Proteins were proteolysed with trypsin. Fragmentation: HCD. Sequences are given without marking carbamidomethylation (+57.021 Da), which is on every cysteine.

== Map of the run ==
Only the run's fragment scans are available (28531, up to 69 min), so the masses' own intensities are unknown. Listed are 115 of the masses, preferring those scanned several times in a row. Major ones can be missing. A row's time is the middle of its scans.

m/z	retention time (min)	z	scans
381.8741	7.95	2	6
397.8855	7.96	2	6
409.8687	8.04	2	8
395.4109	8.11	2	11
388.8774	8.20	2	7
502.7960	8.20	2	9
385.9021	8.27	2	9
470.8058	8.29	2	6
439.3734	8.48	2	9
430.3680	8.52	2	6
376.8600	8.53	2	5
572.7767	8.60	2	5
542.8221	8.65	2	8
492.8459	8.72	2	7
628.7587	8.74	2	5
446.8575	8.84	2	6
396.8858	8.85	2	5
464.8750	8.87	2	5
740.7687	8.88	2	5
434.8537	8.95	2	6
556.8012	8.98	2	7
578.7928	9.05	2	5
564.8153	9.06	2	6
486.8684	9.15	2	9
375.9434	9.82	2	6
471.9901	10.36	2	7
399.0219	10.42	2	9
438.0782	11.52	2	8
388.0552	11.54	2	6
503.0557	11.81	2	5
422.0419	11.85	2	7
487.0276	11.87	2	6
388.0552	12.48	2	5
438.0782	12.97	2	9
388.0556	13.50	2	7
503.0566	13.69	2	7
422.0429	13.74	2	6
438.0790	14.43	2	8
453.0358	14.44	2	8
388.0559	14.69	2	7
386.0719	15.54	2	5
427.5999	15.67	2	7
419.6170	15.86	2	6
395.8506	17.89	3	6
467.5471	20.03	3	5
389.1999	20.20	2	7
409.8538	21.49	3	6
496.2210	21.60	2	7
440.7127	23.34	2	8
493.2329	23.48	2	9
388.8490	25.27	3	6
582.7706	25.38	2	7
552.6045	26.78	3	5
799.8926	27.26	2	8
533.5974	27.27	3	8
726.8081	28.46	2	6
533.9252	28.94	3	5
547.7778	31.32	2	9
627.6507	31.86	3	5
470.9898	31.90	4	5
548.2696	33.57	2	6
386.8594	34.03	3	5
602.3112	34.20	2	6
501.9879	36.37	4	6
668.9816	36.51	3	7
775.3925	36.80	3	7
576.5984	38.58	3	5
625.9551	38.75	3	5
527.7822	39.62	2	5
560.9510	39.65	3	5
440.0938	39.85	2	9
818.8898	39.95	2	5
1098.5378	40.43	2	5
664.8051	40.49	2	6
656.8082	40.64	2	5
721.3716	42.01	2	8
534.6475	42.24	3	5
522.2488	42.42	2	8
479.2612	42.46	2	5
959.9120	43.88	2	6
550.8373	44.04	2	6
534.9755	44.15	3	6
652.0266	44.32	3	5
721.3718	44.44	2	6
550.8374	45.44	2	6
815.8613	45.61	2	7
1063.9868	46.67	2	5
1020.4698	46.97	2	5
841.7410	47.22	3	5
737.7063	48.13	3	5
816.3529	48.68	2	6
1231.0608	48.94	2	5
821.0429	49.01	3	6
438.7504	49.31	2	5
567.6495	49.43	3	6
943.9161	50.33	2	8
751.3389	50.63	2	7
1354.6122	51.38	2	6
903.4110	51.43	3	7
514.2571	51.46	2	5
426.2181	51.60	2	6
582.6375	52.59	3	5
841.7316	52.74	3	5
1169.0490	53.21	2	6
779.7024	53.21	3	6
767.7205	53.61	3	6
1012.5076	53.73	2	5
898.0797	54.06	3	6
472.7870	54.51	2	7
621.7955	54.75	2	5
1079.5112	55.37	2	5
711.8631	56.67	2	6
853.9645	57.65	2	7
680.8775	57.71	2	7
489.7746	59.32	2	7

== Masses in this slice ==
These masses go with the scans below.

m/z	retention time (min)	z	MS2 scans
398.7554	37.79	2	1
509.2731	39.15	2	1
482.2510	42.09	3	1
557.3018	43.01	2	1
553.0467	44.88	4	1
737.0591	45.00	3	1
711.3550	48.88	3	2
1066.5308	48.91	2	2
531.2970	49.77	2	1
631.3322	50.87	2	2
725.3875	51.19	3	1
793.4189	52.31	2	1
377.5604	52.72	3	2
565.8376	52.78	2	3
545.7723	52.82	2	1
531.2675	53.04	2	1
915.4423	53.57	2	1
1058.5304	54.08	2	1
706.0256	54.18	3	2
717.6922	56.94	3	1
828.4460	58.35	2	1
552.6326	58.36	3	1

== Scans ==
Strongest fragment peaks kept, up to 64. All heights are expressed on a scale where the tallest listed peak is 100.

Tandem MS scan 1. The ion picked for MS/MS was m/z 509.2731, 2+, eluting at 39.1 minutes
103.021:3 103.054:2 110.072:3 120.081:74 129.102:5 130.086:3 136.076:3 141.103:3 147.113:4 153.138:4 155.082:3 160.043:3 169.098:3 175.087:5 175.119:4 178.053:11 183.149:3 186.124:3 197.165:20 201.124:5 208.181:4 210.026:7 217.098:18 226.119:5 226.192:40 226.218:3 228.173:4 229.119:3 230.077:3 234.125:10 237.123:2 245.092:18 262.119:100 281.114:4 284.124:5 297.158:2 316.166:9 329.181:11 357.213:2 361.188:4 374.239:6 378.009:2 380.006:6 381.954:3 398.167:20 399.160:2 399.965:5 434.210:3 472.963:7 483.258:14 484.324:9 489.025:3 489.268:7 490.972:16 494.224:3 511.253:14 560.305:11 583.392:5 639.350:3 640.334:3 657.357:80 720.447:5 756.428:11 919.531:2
Peak labels: 147.113 is y1; 374.239 is y3; 489.268 is y4; 560.305 is y5; 657.357 is y6; 329.181 is y6^2; 756.428 is y7; 262.119 is b2; 361.188 is b3; 129.102 is y1-H2O; 130.086 is y1-NH3; 357.213 is y3-NH3; 639.350 is y6-H2O; 640.334 is y6-NH3; 245.092 is b2-NH3; 234.125 is a2; 141.103 is int PA-CO; 169.098 is int PA; 230.077 is int DN; 284.124 is int PAD; 398.167 is int PADN; 511.253 is int PADNI; 120.081 is immonium F
Top hit: FNVPADNIK - confident, 99%

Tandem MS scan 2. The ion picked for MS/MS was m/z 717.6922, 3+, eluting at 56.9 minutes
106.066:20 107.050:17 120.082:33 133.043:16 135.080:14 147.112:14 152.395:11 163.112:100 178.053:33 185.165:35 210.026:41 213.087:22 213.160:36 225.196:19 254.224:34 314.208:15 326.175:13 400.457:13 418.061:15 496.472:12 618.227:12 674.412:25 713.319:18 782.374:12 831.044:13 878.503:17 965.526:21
Peak labels: 147.112 is y1; 674.412 is y6; 878.503 is y8; 965.526 is y9; 213.160 is b2; 314.208 is b3; 185.165 is a2; 120.082 is immonium F; 133.043 is immonium C(cam)
Top hit: VLTPDLGGN[Deamidated]GTCSGFTAEIIK - fairly confident, 90%

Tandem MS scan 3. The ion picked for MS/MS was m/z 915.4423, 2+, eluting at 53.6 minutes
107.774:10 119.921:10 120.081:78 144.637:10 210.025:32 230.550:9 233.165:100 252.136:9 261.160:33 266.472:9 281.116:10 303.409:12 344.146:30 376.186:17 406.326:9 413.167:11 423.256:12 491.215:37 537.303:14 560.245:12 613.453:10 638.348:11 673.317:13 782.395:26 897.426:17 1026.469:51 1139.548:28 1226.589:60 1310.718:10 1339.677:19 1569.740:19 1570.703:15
Peak labels: 423.256 is y3; 537.303 is y4; 638.348 is y5; 782.395 is y7; 897.426 is y8; 1026.469 is y9; 1139.548 is y10; 1226.589 is y11; 1339.677 is y12; 1569.740 is y14; 261.160 is b2; 376.186 is b3; 491.215 is b4; 673.317 is b6-H2O; 233.165 is a2; 344.146 is int IDD; 120.081 is immonium F
Top hit: FIDDLSIEDGSTNLYK - confident, 99%

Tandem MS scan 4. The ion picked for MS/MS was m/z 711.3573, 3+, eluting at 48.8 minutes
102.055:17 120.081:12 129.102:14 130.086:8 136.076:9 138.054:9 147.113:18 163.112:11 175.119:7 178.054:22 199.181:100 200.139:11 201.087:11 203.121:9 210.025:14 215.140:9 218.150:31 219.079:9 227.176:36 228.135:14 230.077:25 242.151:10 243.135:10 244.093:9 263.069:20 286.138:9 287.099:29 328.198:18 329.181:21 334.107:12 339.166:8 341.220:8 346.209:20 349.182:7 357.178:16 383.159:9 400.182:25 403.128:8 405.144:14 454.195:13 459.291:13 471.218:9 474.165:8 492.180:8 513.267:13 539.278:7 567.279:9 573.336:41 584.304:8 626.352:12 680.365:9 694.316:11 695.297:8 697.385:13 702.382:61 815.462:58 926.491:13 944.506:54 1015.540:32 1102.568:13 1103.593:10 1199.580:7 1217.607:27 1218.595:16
Peak labels: 147.113 is y1; 218.150 is y2; 346.209 is y3; 459.291 is y4; 573.336 is y5; 702.382 is y6; 815.462 is y7; 944.506 is y8; 1015.540 is y9; 1102.568 is y10; 1217.607 is y11; 227.176 is b2; 341.220 is b3; 513.267 is b5; 626.352 is b6; 697.385 is b7; 129.102 is y1-H2O; 130.086 is y1-NH3; 200.139 is y2-H2O; 328.198 is y3-H2O; 329.181 is y3-NH3; 926.491 is y8-H2O; 1199.580 is y11-H2O; 680.365 is b7-NH3; 199.181 is a2; 201.087 is int AE; 215.140 is int EL-CO; 219.079 is int AM[Oxidation]; 228.135 is int IN; 230.077 is int ND; 242.151 is int LQ; 243.135 is int EL; 244.093 is int EN; 263.069 is int M[Oxidation]D; 286.138 is int DGL; 287.099 is int NDG; 334.107 is int AM[Oxidation]D; 339.166 is int LEN-H2O; 357.178 is int LEN; 400.182 is int INDG; 405.144 is int AAM[Oxidation]D; 102.055 is immonium E
Top hit: IINDGLAAM[Oxidation]DSAELENLQAK - confident, 99%

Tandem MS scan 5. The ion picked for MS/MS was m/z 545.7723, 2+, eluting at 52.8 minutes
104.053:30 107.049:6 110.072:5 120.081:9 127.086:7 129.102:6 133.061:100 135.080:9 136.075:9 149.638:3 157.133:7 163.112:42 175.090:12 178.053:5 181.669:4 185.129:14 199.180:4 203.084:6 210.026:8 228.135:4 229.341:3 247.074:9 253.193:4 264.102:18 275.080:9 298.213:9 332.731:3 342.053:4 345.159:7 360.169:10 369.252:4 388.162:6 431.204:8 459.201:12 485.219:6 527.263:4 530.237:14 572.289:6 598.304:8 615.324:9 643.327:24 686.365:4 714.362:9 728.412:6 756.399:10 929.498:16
Peak labels: 133.061 is y1; 264.102 is y2; 185.129 is b2; 298.213 is b3; 369.252 is b4; 643.327 is b7; 756.399 is b8; 247.074 is y2-NH3; 431.204 is y4-NH3; 157.133 is a2; 728.412 is a8; 175.090 is int AM-CO; 203.084 is int AM; 228.135 is int GGI; 275.080 is int CGG; 345.159 is int LAC; 388.162 is int CGGI; 104.053 is immonium M
Top hit: LALACGGIAMN - confident, 99%

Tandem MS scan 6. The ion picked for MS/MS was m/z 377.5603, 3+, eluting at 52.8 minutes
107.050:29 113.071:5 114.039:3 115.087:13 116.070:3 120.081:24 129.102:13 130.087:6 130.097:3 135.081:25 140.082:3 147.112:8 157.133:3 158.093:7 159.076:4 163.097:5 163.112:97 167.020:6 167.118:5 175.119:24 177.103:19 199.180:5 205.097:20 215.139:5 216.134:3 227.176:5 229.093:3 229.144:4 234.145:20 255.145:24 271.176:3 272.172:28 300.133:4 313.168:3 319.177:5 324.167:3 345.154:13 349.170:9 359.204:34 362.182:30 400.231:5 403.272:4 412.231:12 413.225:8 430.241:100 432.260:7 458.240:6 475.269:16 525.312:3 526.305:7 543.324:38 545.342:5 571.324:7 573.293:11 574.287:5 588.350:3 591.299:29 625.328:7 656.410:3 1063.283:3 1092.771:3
Peak labels: 175.119 is y1; 272.172 is y2; 359.204 is y3; 430.241 is y4; 543.324 is y5; 656.410 is y6; 205.097 is b2; 362.182 is b3; 475.269 is b4; 588.350 is b5; 158.093 is y1-NH3; 255.145 is y2-NH3; 412.231 is y4-H2O; 525.312 is y5-H2O; 345.154 is b3-NH3; 458.240 is b4-NH3; 571.324 is b5-NH3; 177.103 is a2; 159.076 is int AS; 199.180 is int LL-CO; 227.176 is int LL; 271.176 is int R[Deamidated]L; 120.081 is immonium F
Top hit: GFR[Deamidated]LLLASPR - fairly confident, 90%

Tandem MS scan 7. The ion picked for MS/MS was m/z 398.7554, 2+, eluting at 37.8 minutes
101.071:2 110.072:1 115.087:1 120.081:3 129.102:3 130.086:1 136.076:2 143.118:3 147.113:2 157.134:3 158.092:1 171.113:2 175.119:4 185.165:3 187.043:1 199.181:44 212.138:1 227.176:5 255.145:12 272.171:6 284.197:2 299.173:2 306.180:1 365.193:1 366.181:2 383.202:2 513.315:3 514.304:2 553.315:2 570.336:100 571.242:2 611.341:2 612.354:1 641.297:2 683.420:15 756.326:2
Peak labels: 175.119 is y1; 272.171 is y2; 513.315 is y4; 570.336 is y5; 683.420 is y6; 227.176 is b2; 284.197 is b3; 158.092 is y1-NH3; 255.145 is y2-NH3; 383.202 is y3-NH3; 553.315 is y5-NH3; 199.181 is a2; 143.118 is int IG-CO; 171.113 is int IG; 299.173 is int GIQ; 101.071 is immonium Q
Top hit: LIGIQPR - confident, 98%

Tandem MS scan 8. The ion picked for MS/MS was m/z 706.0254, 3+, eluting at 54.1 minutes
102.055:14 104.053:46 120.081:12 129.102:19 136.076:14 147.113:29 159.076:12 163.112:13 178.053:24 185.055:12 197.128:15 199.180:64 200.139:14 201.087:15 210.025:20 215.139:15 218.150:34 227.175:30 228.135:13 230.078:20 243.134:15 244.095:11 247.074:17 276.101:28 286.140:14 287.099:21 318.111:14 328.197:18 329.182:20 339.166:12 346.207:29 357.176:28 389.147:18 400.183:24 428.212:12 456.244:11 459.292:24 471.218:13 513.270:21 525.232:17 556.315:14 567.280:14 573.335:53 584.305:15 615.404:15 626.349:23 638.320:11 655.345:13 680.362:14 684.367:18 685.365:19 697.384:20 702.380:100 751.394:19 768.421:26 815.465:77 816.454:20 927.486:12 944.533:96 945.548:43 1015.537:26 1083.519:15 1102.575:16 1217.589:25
Compared with scan 4, the neutral mass is about 16.00 Da lighter. The peaks in common include that scan's y3, y4, y5, y6, y7, y9, y10 and y11.
Peak labels: 147.113 is y1; 218.150 is y2; 346.207 is y3; 459.292 is y4; 573.335 is y5; 702.380 is y6; 815.465 is y7; 1015.537 is y9; 1102.575 is y10; 1217.589 is y11; 227.175 is b2; 456.244 is b4; 513.270 is b5; 626.349 is b6; 697.384 is b7; 768.421 is b8; 129.102 is y1-H2O; 200.139 is y2-H2O; 328.197 is y3-H2O; 329.182 is y3-NH3; 556.315 is y5-NH3; 684.367 is y6-H2O; 927.486 is y8-NH3; 680.362 is b7-NH3; 751.394 is b8-NH3; 1083.519 is b11-H2O; 199.180 is a2; 159.076 is int SA; 201.087 is int AE; 215.139 is int EL-CO; 228.135 is int IN; 230.078 is int ND; 243.134 is int EL; 244.095 is int EN; 247.074 is int MD; 286.140 is int DGL; 287.099 is int NDG; 318.111 is int AMD; 339.166 is int LEN-H2O; 357.176 is int LEN; 389.147 is int AAMD; 400.183 is int INDG; 102.055 is immonium E; 104.053 is immonium M
Top hit: IINDGLAAMDSAELENLQAK - confident, 99%

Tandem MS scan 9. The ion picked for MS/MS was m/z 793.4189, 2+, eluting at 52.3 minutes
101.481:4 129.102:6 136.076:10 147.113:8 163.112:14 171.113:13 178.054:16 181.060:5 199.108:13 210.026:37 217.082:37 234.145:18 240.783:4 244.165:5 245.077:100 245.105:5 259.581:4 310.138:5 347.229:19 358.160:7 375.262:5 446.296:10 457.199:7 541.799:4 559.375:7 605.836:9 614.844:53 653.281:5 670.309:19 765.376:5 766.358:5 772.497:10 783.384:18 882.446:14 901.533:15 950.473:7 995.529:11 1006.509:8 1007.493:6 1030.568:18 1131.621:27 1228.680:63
Peak labels: 147.113 is y1; 234.145 is y2; 347.229 is y3; 446.296 is y4; 559.375 is y5; 772.497 is y7; 901.533 is y8; 1030.568 is y9; 1131.621 is y10; 1228.680 is y11; 614.844 is y11^2; 245.077 is b2; 358.160 is b3; 129.102 is y1-H2O; 605.836 is y11-H2O^2; 217.082 is a2; 171.113 is int PT-CO; 199.108 is int PT; 670.309 is int PTEENV
Top hit: DEIPTEENVLVLSK - confident, 99%

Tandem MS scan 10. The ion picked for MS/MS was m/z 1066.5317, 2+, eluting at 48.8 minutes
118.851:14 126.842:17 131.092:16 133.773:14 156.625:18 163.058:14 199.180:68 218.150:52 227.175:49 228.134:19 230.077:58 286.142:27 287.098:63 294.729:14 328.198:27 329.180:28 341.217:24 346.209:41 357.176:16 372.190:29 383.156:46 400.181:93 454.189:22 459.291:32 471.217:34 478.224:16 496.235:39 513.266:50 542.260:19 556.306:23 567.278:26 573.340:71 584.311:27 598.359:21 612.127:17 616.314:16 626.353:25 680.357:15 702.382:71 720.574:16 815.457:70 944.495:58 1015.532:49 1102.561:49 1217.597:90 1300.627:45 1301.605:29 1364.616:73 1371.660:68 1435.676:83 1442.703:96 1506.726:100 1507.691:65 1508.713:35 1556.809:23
Same neutral mass as scan 4, in a different charge state and at about the same time. Shared peaks include that scan's y4, y5, y6, y7, y8, y9, y10 and y11.
Peak labels: 218.150 is y2; 346.209 is y3; 459.291 is y4; 573.340 is y5; 702.382 is y6; 815.457 is y7; 944.495 is y8; 1015.532 is y9; 1102.561 is y10; 1217.597 is y11; 1364.616 is y12; 1435.676 is y13; 1506.726 is y14; 227.175 is b2; 341.217 is b3; 513.266 is b5; 626.353 is b6; 328.198 is y3-H2O; 329.180 is y3-NH3; 556.306 is y5-NH3; 1300.627 is y12-CH4SO; 1442.703 is y14-CH4SO; 496.235 is b5-NH3; 680.357 is b7-NH3; 199.180 is a2; 598.359 is a6; 228.134 is int IN; 230.077 is int ND; 287.098 is int NDG; 357.176 is int LEN; 400.181 is int INDG
Top hit: IINDGLAAM[Oxidation]DSAELENLQAK - confident, 99%

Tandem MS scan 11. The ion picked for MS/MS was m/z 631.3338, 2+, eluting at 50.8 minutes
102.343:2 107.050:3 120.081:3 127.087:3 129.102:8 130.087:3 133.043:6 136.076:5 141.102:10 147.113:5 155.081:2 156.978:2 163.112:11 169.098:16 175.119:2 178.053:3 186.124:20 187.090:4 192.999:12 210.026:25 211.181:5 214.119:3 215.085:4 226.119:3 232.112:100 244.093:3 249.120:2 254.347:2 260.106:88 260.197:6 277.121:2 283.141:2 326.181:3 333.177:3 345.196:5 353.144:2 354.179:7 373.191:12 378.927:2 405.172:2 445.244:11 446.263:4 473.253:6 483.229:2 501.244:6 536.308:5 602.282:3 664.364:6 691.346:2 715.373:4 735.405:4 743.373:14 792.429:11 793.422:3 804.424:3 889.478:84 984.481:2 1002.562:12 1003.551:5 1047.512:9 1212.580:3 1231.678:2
Peak labels: 147.113 is y1; 260.197 is y2; 536.308 is y4; 664.364 is y6; 735.405 is y7; 792.429 is y8; 889.478 is y9; 445.244 is y9^2; 1002.562 is y10; 260.106 is b2; 373.191 is b3; 129.102 is y1-H2O; 130.087 is y1-NH3; 133.043 is a1; 232.112 is a2; 345.196 is a3; 127.087 is int PG-CO; 155.081 is int PG; 226.119 is int PGA; 277.121 is int FE; 283.141 is int PGAG; 354.179 is int PGAGA; 501.244 is int PGAGAF; 120.081 is immonium F
Top hit: CVIPGAGAFEIK - confident, 99%

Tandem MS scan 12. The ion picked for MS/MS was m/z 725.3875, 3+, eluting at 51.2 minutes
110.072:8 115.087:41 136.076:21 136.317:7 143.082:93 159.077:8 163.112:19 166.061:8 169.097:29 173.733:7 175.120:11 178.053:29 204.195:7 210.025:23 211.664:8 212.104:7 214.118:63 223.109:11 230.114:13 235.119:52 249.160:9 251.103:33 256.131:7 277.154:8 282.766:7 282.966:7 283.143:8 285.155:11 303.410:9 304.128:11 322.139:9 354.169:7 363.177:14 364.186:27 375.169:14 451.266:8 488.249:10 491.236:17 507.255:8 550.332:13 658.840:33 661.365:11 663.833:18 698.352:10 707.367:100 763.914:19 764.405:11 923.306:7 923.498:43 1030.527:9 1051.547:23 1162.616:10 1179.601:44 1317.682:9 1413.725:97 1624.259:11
Peak labels: 175.120 is y1; 451.266 is y3; 550.332 is y4; 923.498 is y7; 1051.547 is y8; 658.840 is y10^2; 1413.725 is y11; 707.367 is y11^2; 763.914 is y12^2; 143.082 is b2; 214.118 is b3; 285.155 is b4; 661.365 is y5-H2O; 115.087 is a2; 159.077 is int AS; 212.104 is int AAS-H2O; 223.109 is int SY-CO; 230.114 is int AAS; 235.119 is int PH; 249.160 is int YI-CO; 251.103 is int SY; 277.154 is int YI; 304.128 is int ASY-H2O; 322.139 is int ASY; 363.177 is int PHQ; 364.186 is int SYI; 491.236 is int PHQQ; 110.072 is immonium H; 136.076 is immonium Y
Top hit: AAAASYIIPHQQPFEVLYR - confident, 99%

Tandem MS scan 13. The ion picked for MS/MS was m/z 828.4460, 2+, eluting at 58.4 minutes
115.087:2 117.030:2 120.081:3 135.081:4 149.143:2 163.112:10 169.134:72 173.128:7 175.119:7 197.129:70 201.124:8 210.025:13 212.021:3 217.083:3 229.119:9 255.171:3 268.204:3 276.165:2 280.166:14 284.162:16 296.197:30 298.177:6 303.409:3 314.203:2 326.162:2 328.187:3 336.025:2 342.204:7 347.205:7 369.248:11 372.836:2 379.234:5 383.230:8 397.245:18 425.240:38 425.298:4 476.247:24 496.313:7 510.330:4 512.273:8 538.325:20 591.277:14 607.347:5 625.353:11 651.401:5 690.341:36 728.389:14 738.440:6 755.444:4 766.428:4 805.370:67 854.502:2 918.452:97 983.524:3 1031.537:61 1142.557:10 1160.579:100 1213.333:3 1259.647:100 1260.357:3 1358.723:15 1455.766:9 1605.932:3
Peak labels: 175.119 is y1; 276.165 is y2; 347.205 is y3; 476.247 is y4; 591.277 is y5; 690.341 is y6; 805.370 is y7; 918.452 is y8; 1031.537 is y9; 1160.579 is y10; 1259.647 is y11; 1358.723 is y12; 1455.766 is y13; 728.389 is y13^2; 201.124 is b2; 298.177 is b3; 397.245 is b4; 496.313 is b5; 625.353 is b6; 738.440 is b7; 280.166 is b3-H2O; 379.234 is b4-H2O; 607.347 is b6-H2O; 173.128 is a2; 369.248 is a4; 169.134 is int PV-CO; 197.129 is int PV; 229.119 is int VE; 284.162 is int SPV; 296.197 is int PVV; 328.187 is int VVE; 342.204 is int VEI; 383.230 is int SPVV; 425.240 is int PVVE; 538.325 is int PVVEI
Top hit: LSPVVEILDVDEATR - confident, 99%

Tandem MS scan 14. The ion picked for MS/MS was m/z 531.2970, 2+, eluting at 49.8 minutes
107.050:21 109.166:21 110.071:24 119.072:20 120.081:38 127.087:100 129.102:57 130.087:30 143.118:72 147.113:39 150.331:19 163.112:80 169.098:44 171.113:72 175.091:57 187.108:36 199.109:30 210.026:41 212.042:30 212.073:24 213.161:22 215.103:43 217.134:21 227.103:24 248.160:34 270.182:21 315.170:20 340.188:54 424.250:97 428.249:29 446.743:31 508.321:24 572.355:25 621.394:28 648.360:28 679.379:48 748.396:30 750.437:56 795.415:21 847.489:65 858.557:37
Peak labels: 147.113 is y1; 248.160 is y2; 621.394 is y5; 750.437 is y6; 847.489 is y7; 424.250 is y7^2; 215.103 is b2; 129.102 is y1-H2O; 130.087 is y1-NH3; 187.108 is a2; 340.188 is int PEL; 120.081 is immonium F
Top hit: VDPELIFTK - confident, 99%

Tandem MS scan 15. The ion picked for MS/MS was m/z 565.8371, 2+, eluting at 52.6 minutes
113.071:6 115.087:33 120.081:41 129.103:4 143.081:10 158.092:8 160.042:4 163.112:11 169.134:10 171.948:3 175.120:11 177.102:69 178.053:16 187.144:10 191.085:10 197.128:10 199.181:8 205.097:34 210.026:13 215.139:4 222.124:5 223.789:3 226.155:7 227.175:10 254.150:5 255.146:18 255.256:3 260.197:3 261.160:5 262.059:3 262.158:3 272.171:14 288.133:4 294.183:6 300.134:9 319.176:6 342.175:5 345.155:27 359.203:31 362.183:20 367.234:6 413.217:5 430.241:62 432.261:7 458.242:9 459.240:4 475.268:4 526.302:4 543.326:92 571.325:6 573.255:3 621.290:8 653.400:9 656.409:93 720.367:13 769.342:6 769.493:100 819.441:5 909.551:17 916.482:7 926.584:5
Same neutral mass as scan 6, in a different charge state and at about the same time. The peaks in common include scan 6's b3, b4, y1, y2, y3, y4, y5 and y6.
Peak labels: 175.120 is y1; 272.171 is y2; 359.203 is y3; 430.241 is y4; 543.326 is y5; 656.409 is y6; 769.493 is y7; 926.584 is y8; 205.097 is b2; 362.183 is b3; 475.268 is b4; 158.092 is y1-NH3; 255.146 is y2-NH3; 342.175 is y3-NH3; 413.217 is y4-NH3; 526.302 is y5-NH3; 909.551 is y8-NH3; 345.155 is b3-NH3; 458.242 is b4-NH3; 571.325 is b5-NH3; 177.102 is a2; 199.181 is int LL-CO; 227.175 is int LL; 120.081 is immonium F
Top hit: GFR[Deamidated]LLLASPR - fairly confident, 90%

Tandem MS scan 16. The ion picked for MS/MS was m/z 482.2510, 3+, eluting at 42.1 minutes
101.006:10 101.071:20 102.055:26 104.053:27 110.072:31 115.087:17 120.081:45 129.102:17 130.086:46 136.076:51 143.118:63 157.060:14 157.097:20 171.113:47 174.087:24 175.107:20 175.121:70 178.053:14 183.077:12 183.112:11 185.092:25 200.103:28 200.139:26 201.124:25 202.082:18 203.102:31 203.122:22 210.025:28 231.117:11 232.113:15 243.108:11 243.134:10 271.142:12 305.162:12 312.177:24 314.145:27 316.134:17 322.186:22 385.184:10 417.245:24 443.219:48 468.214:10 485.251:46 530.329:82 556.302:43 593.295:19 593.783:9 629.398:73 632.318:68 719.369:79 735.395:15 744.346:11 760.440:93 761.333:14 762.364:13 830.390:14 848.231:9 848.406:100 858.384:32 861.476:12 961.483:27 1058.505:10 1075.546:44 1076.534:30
Peak labels: 175.121 is y1; 312.177 is y2; 443.219 is y3; 556.302 is y4; 719.369 is y5; 848.406 is y6; 961.483 is y7; 1075.546 is y8; 171.113 is b2; 830.390 is y6-H2O; 1058.505 is y8-NH3; 593.295 is y9-H2O^2; 593.783 is y9-NH3^2; 143.118 is a2; 271.142 is int AAQ; 314.145 is int AQN; 385.184 is int AAQN; 101.071 is immonium Q; 102.055 is immonium E; 104.053 is immonium M; 110.072 is immonium H; 136.076 is immonium Y
Top hit: VAAQNIEYLMHR - confident, 99%

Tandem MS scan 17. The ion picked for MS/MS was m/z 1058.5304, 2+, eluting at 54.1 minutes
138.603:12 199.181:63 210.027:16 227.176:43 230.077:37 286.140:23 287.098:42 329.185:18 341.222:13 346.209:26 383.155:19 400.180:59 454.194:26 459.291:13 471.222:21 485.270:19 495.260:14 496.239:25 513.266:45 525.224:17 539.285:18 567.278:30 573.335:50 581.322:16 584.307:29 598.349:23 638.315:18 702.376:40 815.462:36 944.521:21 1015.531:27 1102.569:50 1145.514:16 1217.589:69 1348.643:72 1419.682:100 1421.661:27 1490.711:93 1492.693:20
Same neutral mass as scan 8, in a different charge state and at about the same time. Shared peaks include that scan's y3, y4, y5, y6, y7, y9, y10 and y11.
Peak labels: 346.209 is y3; 459.291 is y4; 573.335 is y5; 702.376 is y6; 815.462 is y7; 1015.531 is y9; 1102.569 is y10; 1217.589 is y11; 1348.643 is y12; 1419.682 is y13; 1490.711 is y14; 227.176 is b2; 341.222 is b3; 513.266 is b5; 329.185 is y3-NH3; 495.260 is b5-H2O; 496.239 is b5-NH3; 199.181 is a2; 485.270 is a5; 230.077 is int ND; 286.140 is int DGL; 287.098 is int NDG; 400.180 is int INDG
Top hit: IINDGLAAMDSAELENLQAK - confident, 99%

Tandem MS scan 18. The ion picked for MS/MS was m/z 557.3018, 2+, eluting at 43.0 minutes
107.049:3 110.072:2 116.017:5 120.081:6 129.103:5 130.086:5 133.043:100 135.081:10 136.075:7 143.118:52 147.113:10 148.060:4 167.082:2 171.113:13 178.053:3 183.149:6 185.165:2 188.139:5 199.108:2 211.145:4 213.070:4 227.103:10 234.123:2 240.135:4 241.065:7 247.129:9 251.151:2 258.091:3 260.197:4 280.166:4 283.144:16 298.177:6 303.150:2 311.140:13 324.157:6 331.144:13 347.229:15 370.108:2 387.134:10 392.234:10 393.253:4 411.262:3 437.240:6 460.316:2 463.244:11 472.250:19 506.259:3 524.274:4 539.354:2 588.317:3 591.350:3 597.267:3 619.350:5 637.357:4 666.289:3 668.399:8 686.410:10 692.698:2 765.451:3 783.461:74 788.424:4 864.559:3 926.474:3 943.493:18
Peak labels: 147.113 is y1; 260.197 is y2; 347.229 is y3; 460.316 is y4; 686.410 is y6; 783.461 is y7; 392.234 is y7^2; 943.493 is y8; 472.250 is y8^2; 171.113 is b2; 331.144 is b3; 129.103 is y1-H2O; 130.086 is y1-NH3; 539.354 is y5-H2O; 668.399 is y6-H2O; 765.451 is y7-H2O; 926.474 is y8-NH3; 463.244 is y8-H2O^2; 143.118 is a2; 303.150 is a3; 183.149 is int PI-CO; 199.108 is int PE-CO; 211.145 is int PI; 227.103 is int PE; 258.091 is int CP; 280.166 is int PIS-H2O; 298.177 is int PIS; 324.157 is int PEP; 387.134 is int CPE; 411.262 is int PISL; 437.240 is int PEPI; 524.274 is int PEPIS; 637.357 is int PEPISL; 133.043 is immonium C(cam)
Top hit: GICPEPISLK - confident, 99%

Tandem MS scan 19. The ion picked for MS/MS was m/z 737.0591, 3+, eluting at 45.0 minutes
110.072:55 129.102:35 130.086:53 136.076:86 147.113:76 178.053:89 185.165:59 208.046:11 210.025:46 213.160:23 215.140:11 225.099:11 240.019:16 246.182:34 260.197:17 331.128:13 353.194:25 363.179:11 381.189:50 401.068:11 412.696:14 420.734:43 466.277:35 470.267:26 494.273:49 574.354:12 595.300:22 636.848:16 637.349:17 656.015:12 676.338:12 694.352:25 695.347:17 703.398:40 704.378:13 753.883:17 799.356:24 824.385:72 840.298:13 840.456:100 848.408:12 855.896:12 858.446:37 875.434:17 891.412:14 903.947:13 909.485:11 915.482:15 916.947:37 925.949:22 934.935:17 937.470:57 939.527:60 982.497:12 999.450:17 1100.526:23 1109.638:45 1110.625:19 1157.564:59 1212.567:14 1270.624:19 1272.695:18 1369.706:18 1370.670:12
Peak labels: 147.113 is y1; 246.182 is y2; 574.354 is y5; 703.398 is y6; 840.456 is y7; 420.734 is y7^2; 939.527 is y8; 470.267 is y8^2; 1109.638 is y10; 1272.695 is y11; 636.848 is y11^2; 858.446 is y16^2; 656.015 is y18^3; 381.189 is b4; 494.273 is b5; 824.385 is b9; 412.696 is b9^2; 937.470 is b10; 1100.526 is b11; 1157.564 is b12; 1270.624 is b13; 1369.706 is b14; 753.883 is b15^2; 875.434 is b17^2; 925.949 is b18^2; 982.497 is b19^2; 130.086 is y1-NH3; 363.179 is b4-H2O; 916.947 is b18-H2O^2; 129.102 is a2; 353.194 is a4; 466.277 is a5; 185.165 is int IV-CO; 213.160 is int IV; 215.140 is int IT; 225.099 is int SH; 110.072 is immonium H; 136.076 is immonium Y; 637.349 is y11^2 iso1
Top hit: VGSHITGGDLYGIVHENTLVK - confident, 99%

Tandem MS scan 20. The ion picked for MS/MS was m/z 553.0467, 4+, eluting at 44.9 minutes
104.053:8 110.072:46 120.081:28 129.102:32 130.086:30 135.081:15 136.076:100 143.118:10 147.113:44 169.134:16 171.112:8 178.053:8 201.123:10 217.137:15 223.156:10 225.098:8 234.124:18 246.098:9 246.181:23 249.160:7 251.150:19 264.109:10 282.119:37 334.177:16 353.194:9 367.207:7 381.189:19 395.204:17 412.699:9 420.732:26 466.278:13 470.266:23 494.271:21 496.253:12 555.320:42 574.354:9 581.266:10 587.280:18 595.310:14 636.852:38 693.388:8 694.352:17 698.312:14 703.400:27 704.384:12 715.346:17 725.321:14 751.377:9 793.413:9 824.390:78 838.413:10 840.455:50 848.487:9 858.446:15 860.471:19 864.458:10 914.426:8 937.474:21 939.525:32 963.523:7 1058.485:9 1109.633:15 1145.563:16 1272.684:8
Same neutral mass as scan 19, at another charge and at about the same time. Recurring here: scan 19's y7, y7^2, y8, y8^2, y10, y11, y11^2 and y16^2.
Peak labels: 147.113 is y1; 246.181 is y2; 574.354 is y5; 703.400 is y6; 840.455 is y7; 420.732 is y7^2; 939.525 is y8; 470.266 is y8^2; 1109.633 is y10; 555.320 is y10^2; 1272.684 is y11; 636.852 is y11^2; 693.388 is y12^2; 858.446 is y16^2; 381.189 is b4; 494.271 is b5; 824.390 is b9; 412.699 is b9^2; 937.474 is b10; 130.086 is y1-NH3; 129.102 is a2; 353.194 is a4; 466.278 is a5; 143.118 is int GI-CO; 171.112 is int GI; 223.156 is int HI-CO; 225.098 is int SH; 251.150 is int HI; 264.109 is int GSH-H2O; 282.119 is int GSH; 334.177 is int LYG; 395.204 is int GSHI; 110.072 is immonium H; 136.076 is immonium Y
Top hit: VGSHITGGDLYGIVHENTLVK - confident, 99%

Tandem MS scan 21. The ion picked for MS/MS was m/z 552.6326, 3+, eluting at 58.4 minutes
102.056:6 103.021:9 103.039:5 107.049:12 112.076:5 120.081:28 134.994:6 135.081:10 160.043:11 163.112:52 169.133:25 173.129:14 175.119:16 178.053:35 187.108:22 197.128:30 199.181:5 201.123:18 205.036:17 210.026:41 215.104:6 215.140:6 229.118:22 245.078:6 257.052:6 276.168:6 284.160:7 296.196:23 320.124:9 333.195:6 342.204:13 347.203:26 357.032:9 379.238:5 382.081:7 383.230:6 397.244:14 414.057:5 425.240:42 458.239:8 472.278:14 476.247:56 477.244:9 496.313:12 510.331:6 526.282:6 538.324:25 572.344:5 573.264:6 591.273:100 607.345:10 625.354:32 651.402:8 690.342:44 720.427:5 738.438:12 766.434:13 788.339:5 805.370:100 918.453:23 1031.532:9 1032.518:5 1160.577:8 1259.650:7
The same neutral mass as scan 13, at another charge and at about the same time. Shared peaks include scan 13's y4, y5, y6, y7, y8, y9, y10 and y11.
Peak labels: 175.119 is y1; 276.168 is y2; 347.203 is y3; 476.247 is y4; 591.273 is y5; 690.342 is y6; 805.370 is y7; 918.453 is y8; 1031.532 is y9; 1160.577 is y10; 1259.650 is y11; 201.123 is b2; 397.244 is b4; 496.313 is b5; 625.354 is b6; 738.438 is b7; 458.239 is y4-H2O; 573.264 is y5-H2O; 788.339 is y7-NH3; 379.238 is b4-H2O; 607.345 is b6-H2O; 720.427 is b7-H2O; 173.129 is a2; 169.133 is int PV-CO; 187.108 is int DV-CO; 197.128 is int PV; 215.104 is int DV; 229.118 is int VE; 245.078 is int DE; 284.160 is int SPV; 296.196 is int PVV; 342.204 is int VEI; 383.230 is int SPVV; 425.240 is int PVVE; 538.324 is int PVVEI; 102.056 is immonium E
Top hit: LSPVVEILDVDEATR - confident, 99%

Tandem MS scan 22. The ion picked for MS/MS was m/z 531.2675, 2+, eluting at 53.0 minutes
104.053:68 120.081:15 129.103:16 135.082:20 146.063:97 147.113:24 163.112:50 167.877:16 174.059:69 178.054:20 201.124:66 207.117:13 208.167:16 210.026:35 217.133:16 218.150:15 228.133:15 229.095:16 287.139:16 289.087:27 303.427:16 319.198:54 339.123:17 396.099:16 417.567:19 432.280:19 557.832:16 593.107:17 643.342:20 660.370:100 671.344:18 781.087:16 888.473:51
Peak labels: 147.113 is y1; 218.150 is y2; 319.198 is y3; 432.280 is y4; 660.370 is y6; 888.473 is y8; 174.059 is b1; 289.087 is b2; 129.103 is y1-H2O; 201.124 is y2-NH3; 643.342 is y6-NH3; 146.063 is a1; 228.133 is int IN; 229.095 is int NN; 104.053 is immonium M
Top hit: [Acetyl]-MDINNLTAK - confident, 99%

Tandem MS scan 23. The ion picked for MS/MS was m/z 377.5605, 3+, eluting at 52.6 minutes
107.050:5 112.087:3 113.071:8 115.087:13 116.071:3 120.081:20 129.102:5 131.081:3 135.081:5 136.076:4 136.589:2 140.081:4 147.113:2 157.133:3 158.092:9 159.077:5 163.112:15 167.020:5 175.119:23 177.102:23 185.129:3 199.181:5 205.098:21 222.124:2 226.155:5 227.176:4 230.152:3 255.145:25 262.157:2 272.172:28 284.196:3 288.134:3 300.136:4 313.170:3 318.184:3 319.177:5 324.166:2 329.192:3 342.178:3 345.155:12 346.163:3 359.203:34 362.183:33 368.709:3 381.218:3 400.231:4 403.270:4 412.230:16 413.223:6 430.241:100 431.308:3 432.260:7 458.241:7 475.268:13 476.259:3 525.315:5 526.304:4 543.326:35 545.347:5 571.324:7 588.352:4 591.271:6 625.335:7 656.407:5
Same neutral mass as scan 15, at another charge and at about the same time. Shared peaks include scan 15's b3, b4, y1, y2, y3, y4, y5 and y6.
Peak labels: 175.119 is y1; 272.172 is y2; 136.589 is y2^2; 359.203 is y3; 430.241 is y4; 543.326 is y5; 656.407 is y6; 205.098 is b2; 362.183 is b3; 475.268 is b4; 588.352 is b5; 158.092 is y1-NH3; 255.145 is y2-NH3; 342.178 is y3-NH3; 412.230 is y4-H2O; 525.315 is y5-H2O; 526.304 is y5-NH3; 345.155 is b3-NH3; 458.241 is b4-NH3; 571.324 is b5-NH3; 177.102 is a2; 131.081 is int AS-CO; 157.133 is int LA-CO; 159.077 is int AS; 185.129 is int LA; 199.181 is int LL-CO; 227.176 is int LL; 112.087 is immonium R-NH3; 120.081 is immonium F
Top hit: GFR[Deamidated]LLLASPR - fairly confident, 90%

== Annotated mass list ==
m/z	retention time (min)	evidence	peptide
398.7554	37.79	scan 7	LIGIQPR
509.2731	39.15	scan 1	FNVPADNIK
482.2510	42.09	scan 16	VAAQNIEYLMHR
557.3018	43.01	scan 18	GICPEPISLK
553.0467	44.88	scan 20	VGSHITGGDLYGIVHENTLVK
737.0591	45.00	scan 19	VGSHITGGDLYGIVHENTLVK
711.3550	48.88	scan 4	IINDGLAAM[Oxidation]DSAELENLQAK
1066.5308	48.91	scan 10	IINDGLAAM[Oxidation]DSAELENLQAK
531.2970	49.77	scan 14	VDPELIFTK
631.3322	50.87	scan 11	CVIPGAGAFEIK
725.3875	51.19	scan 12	AAAASYIIPHQQPFEVLYR
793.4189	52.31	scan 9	DEIPTEENVLVLSK
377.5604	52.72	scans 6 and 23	GFR[Deamidated]LLLASPR
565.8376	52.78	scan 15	GFR[Deamidated]LLLASPR
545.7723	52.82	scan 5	LALACGGIAMN
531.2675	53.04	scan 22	[Acetyl]-MDINNLTAK
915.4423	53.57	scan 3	FIDDLSIEDGSTNLYK
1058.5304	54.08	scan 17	IINDGLAAMDSAELENLQAK
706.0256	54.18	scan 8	IINDGLAAMDSAELENLQAK
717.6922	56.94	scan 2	VLTPDLGGN[Deamidated]GTCSGFTAEIIK
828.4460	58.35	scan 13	LSPVVEILDVDEATR
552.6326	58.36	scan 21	LSPVVEILDVDEATR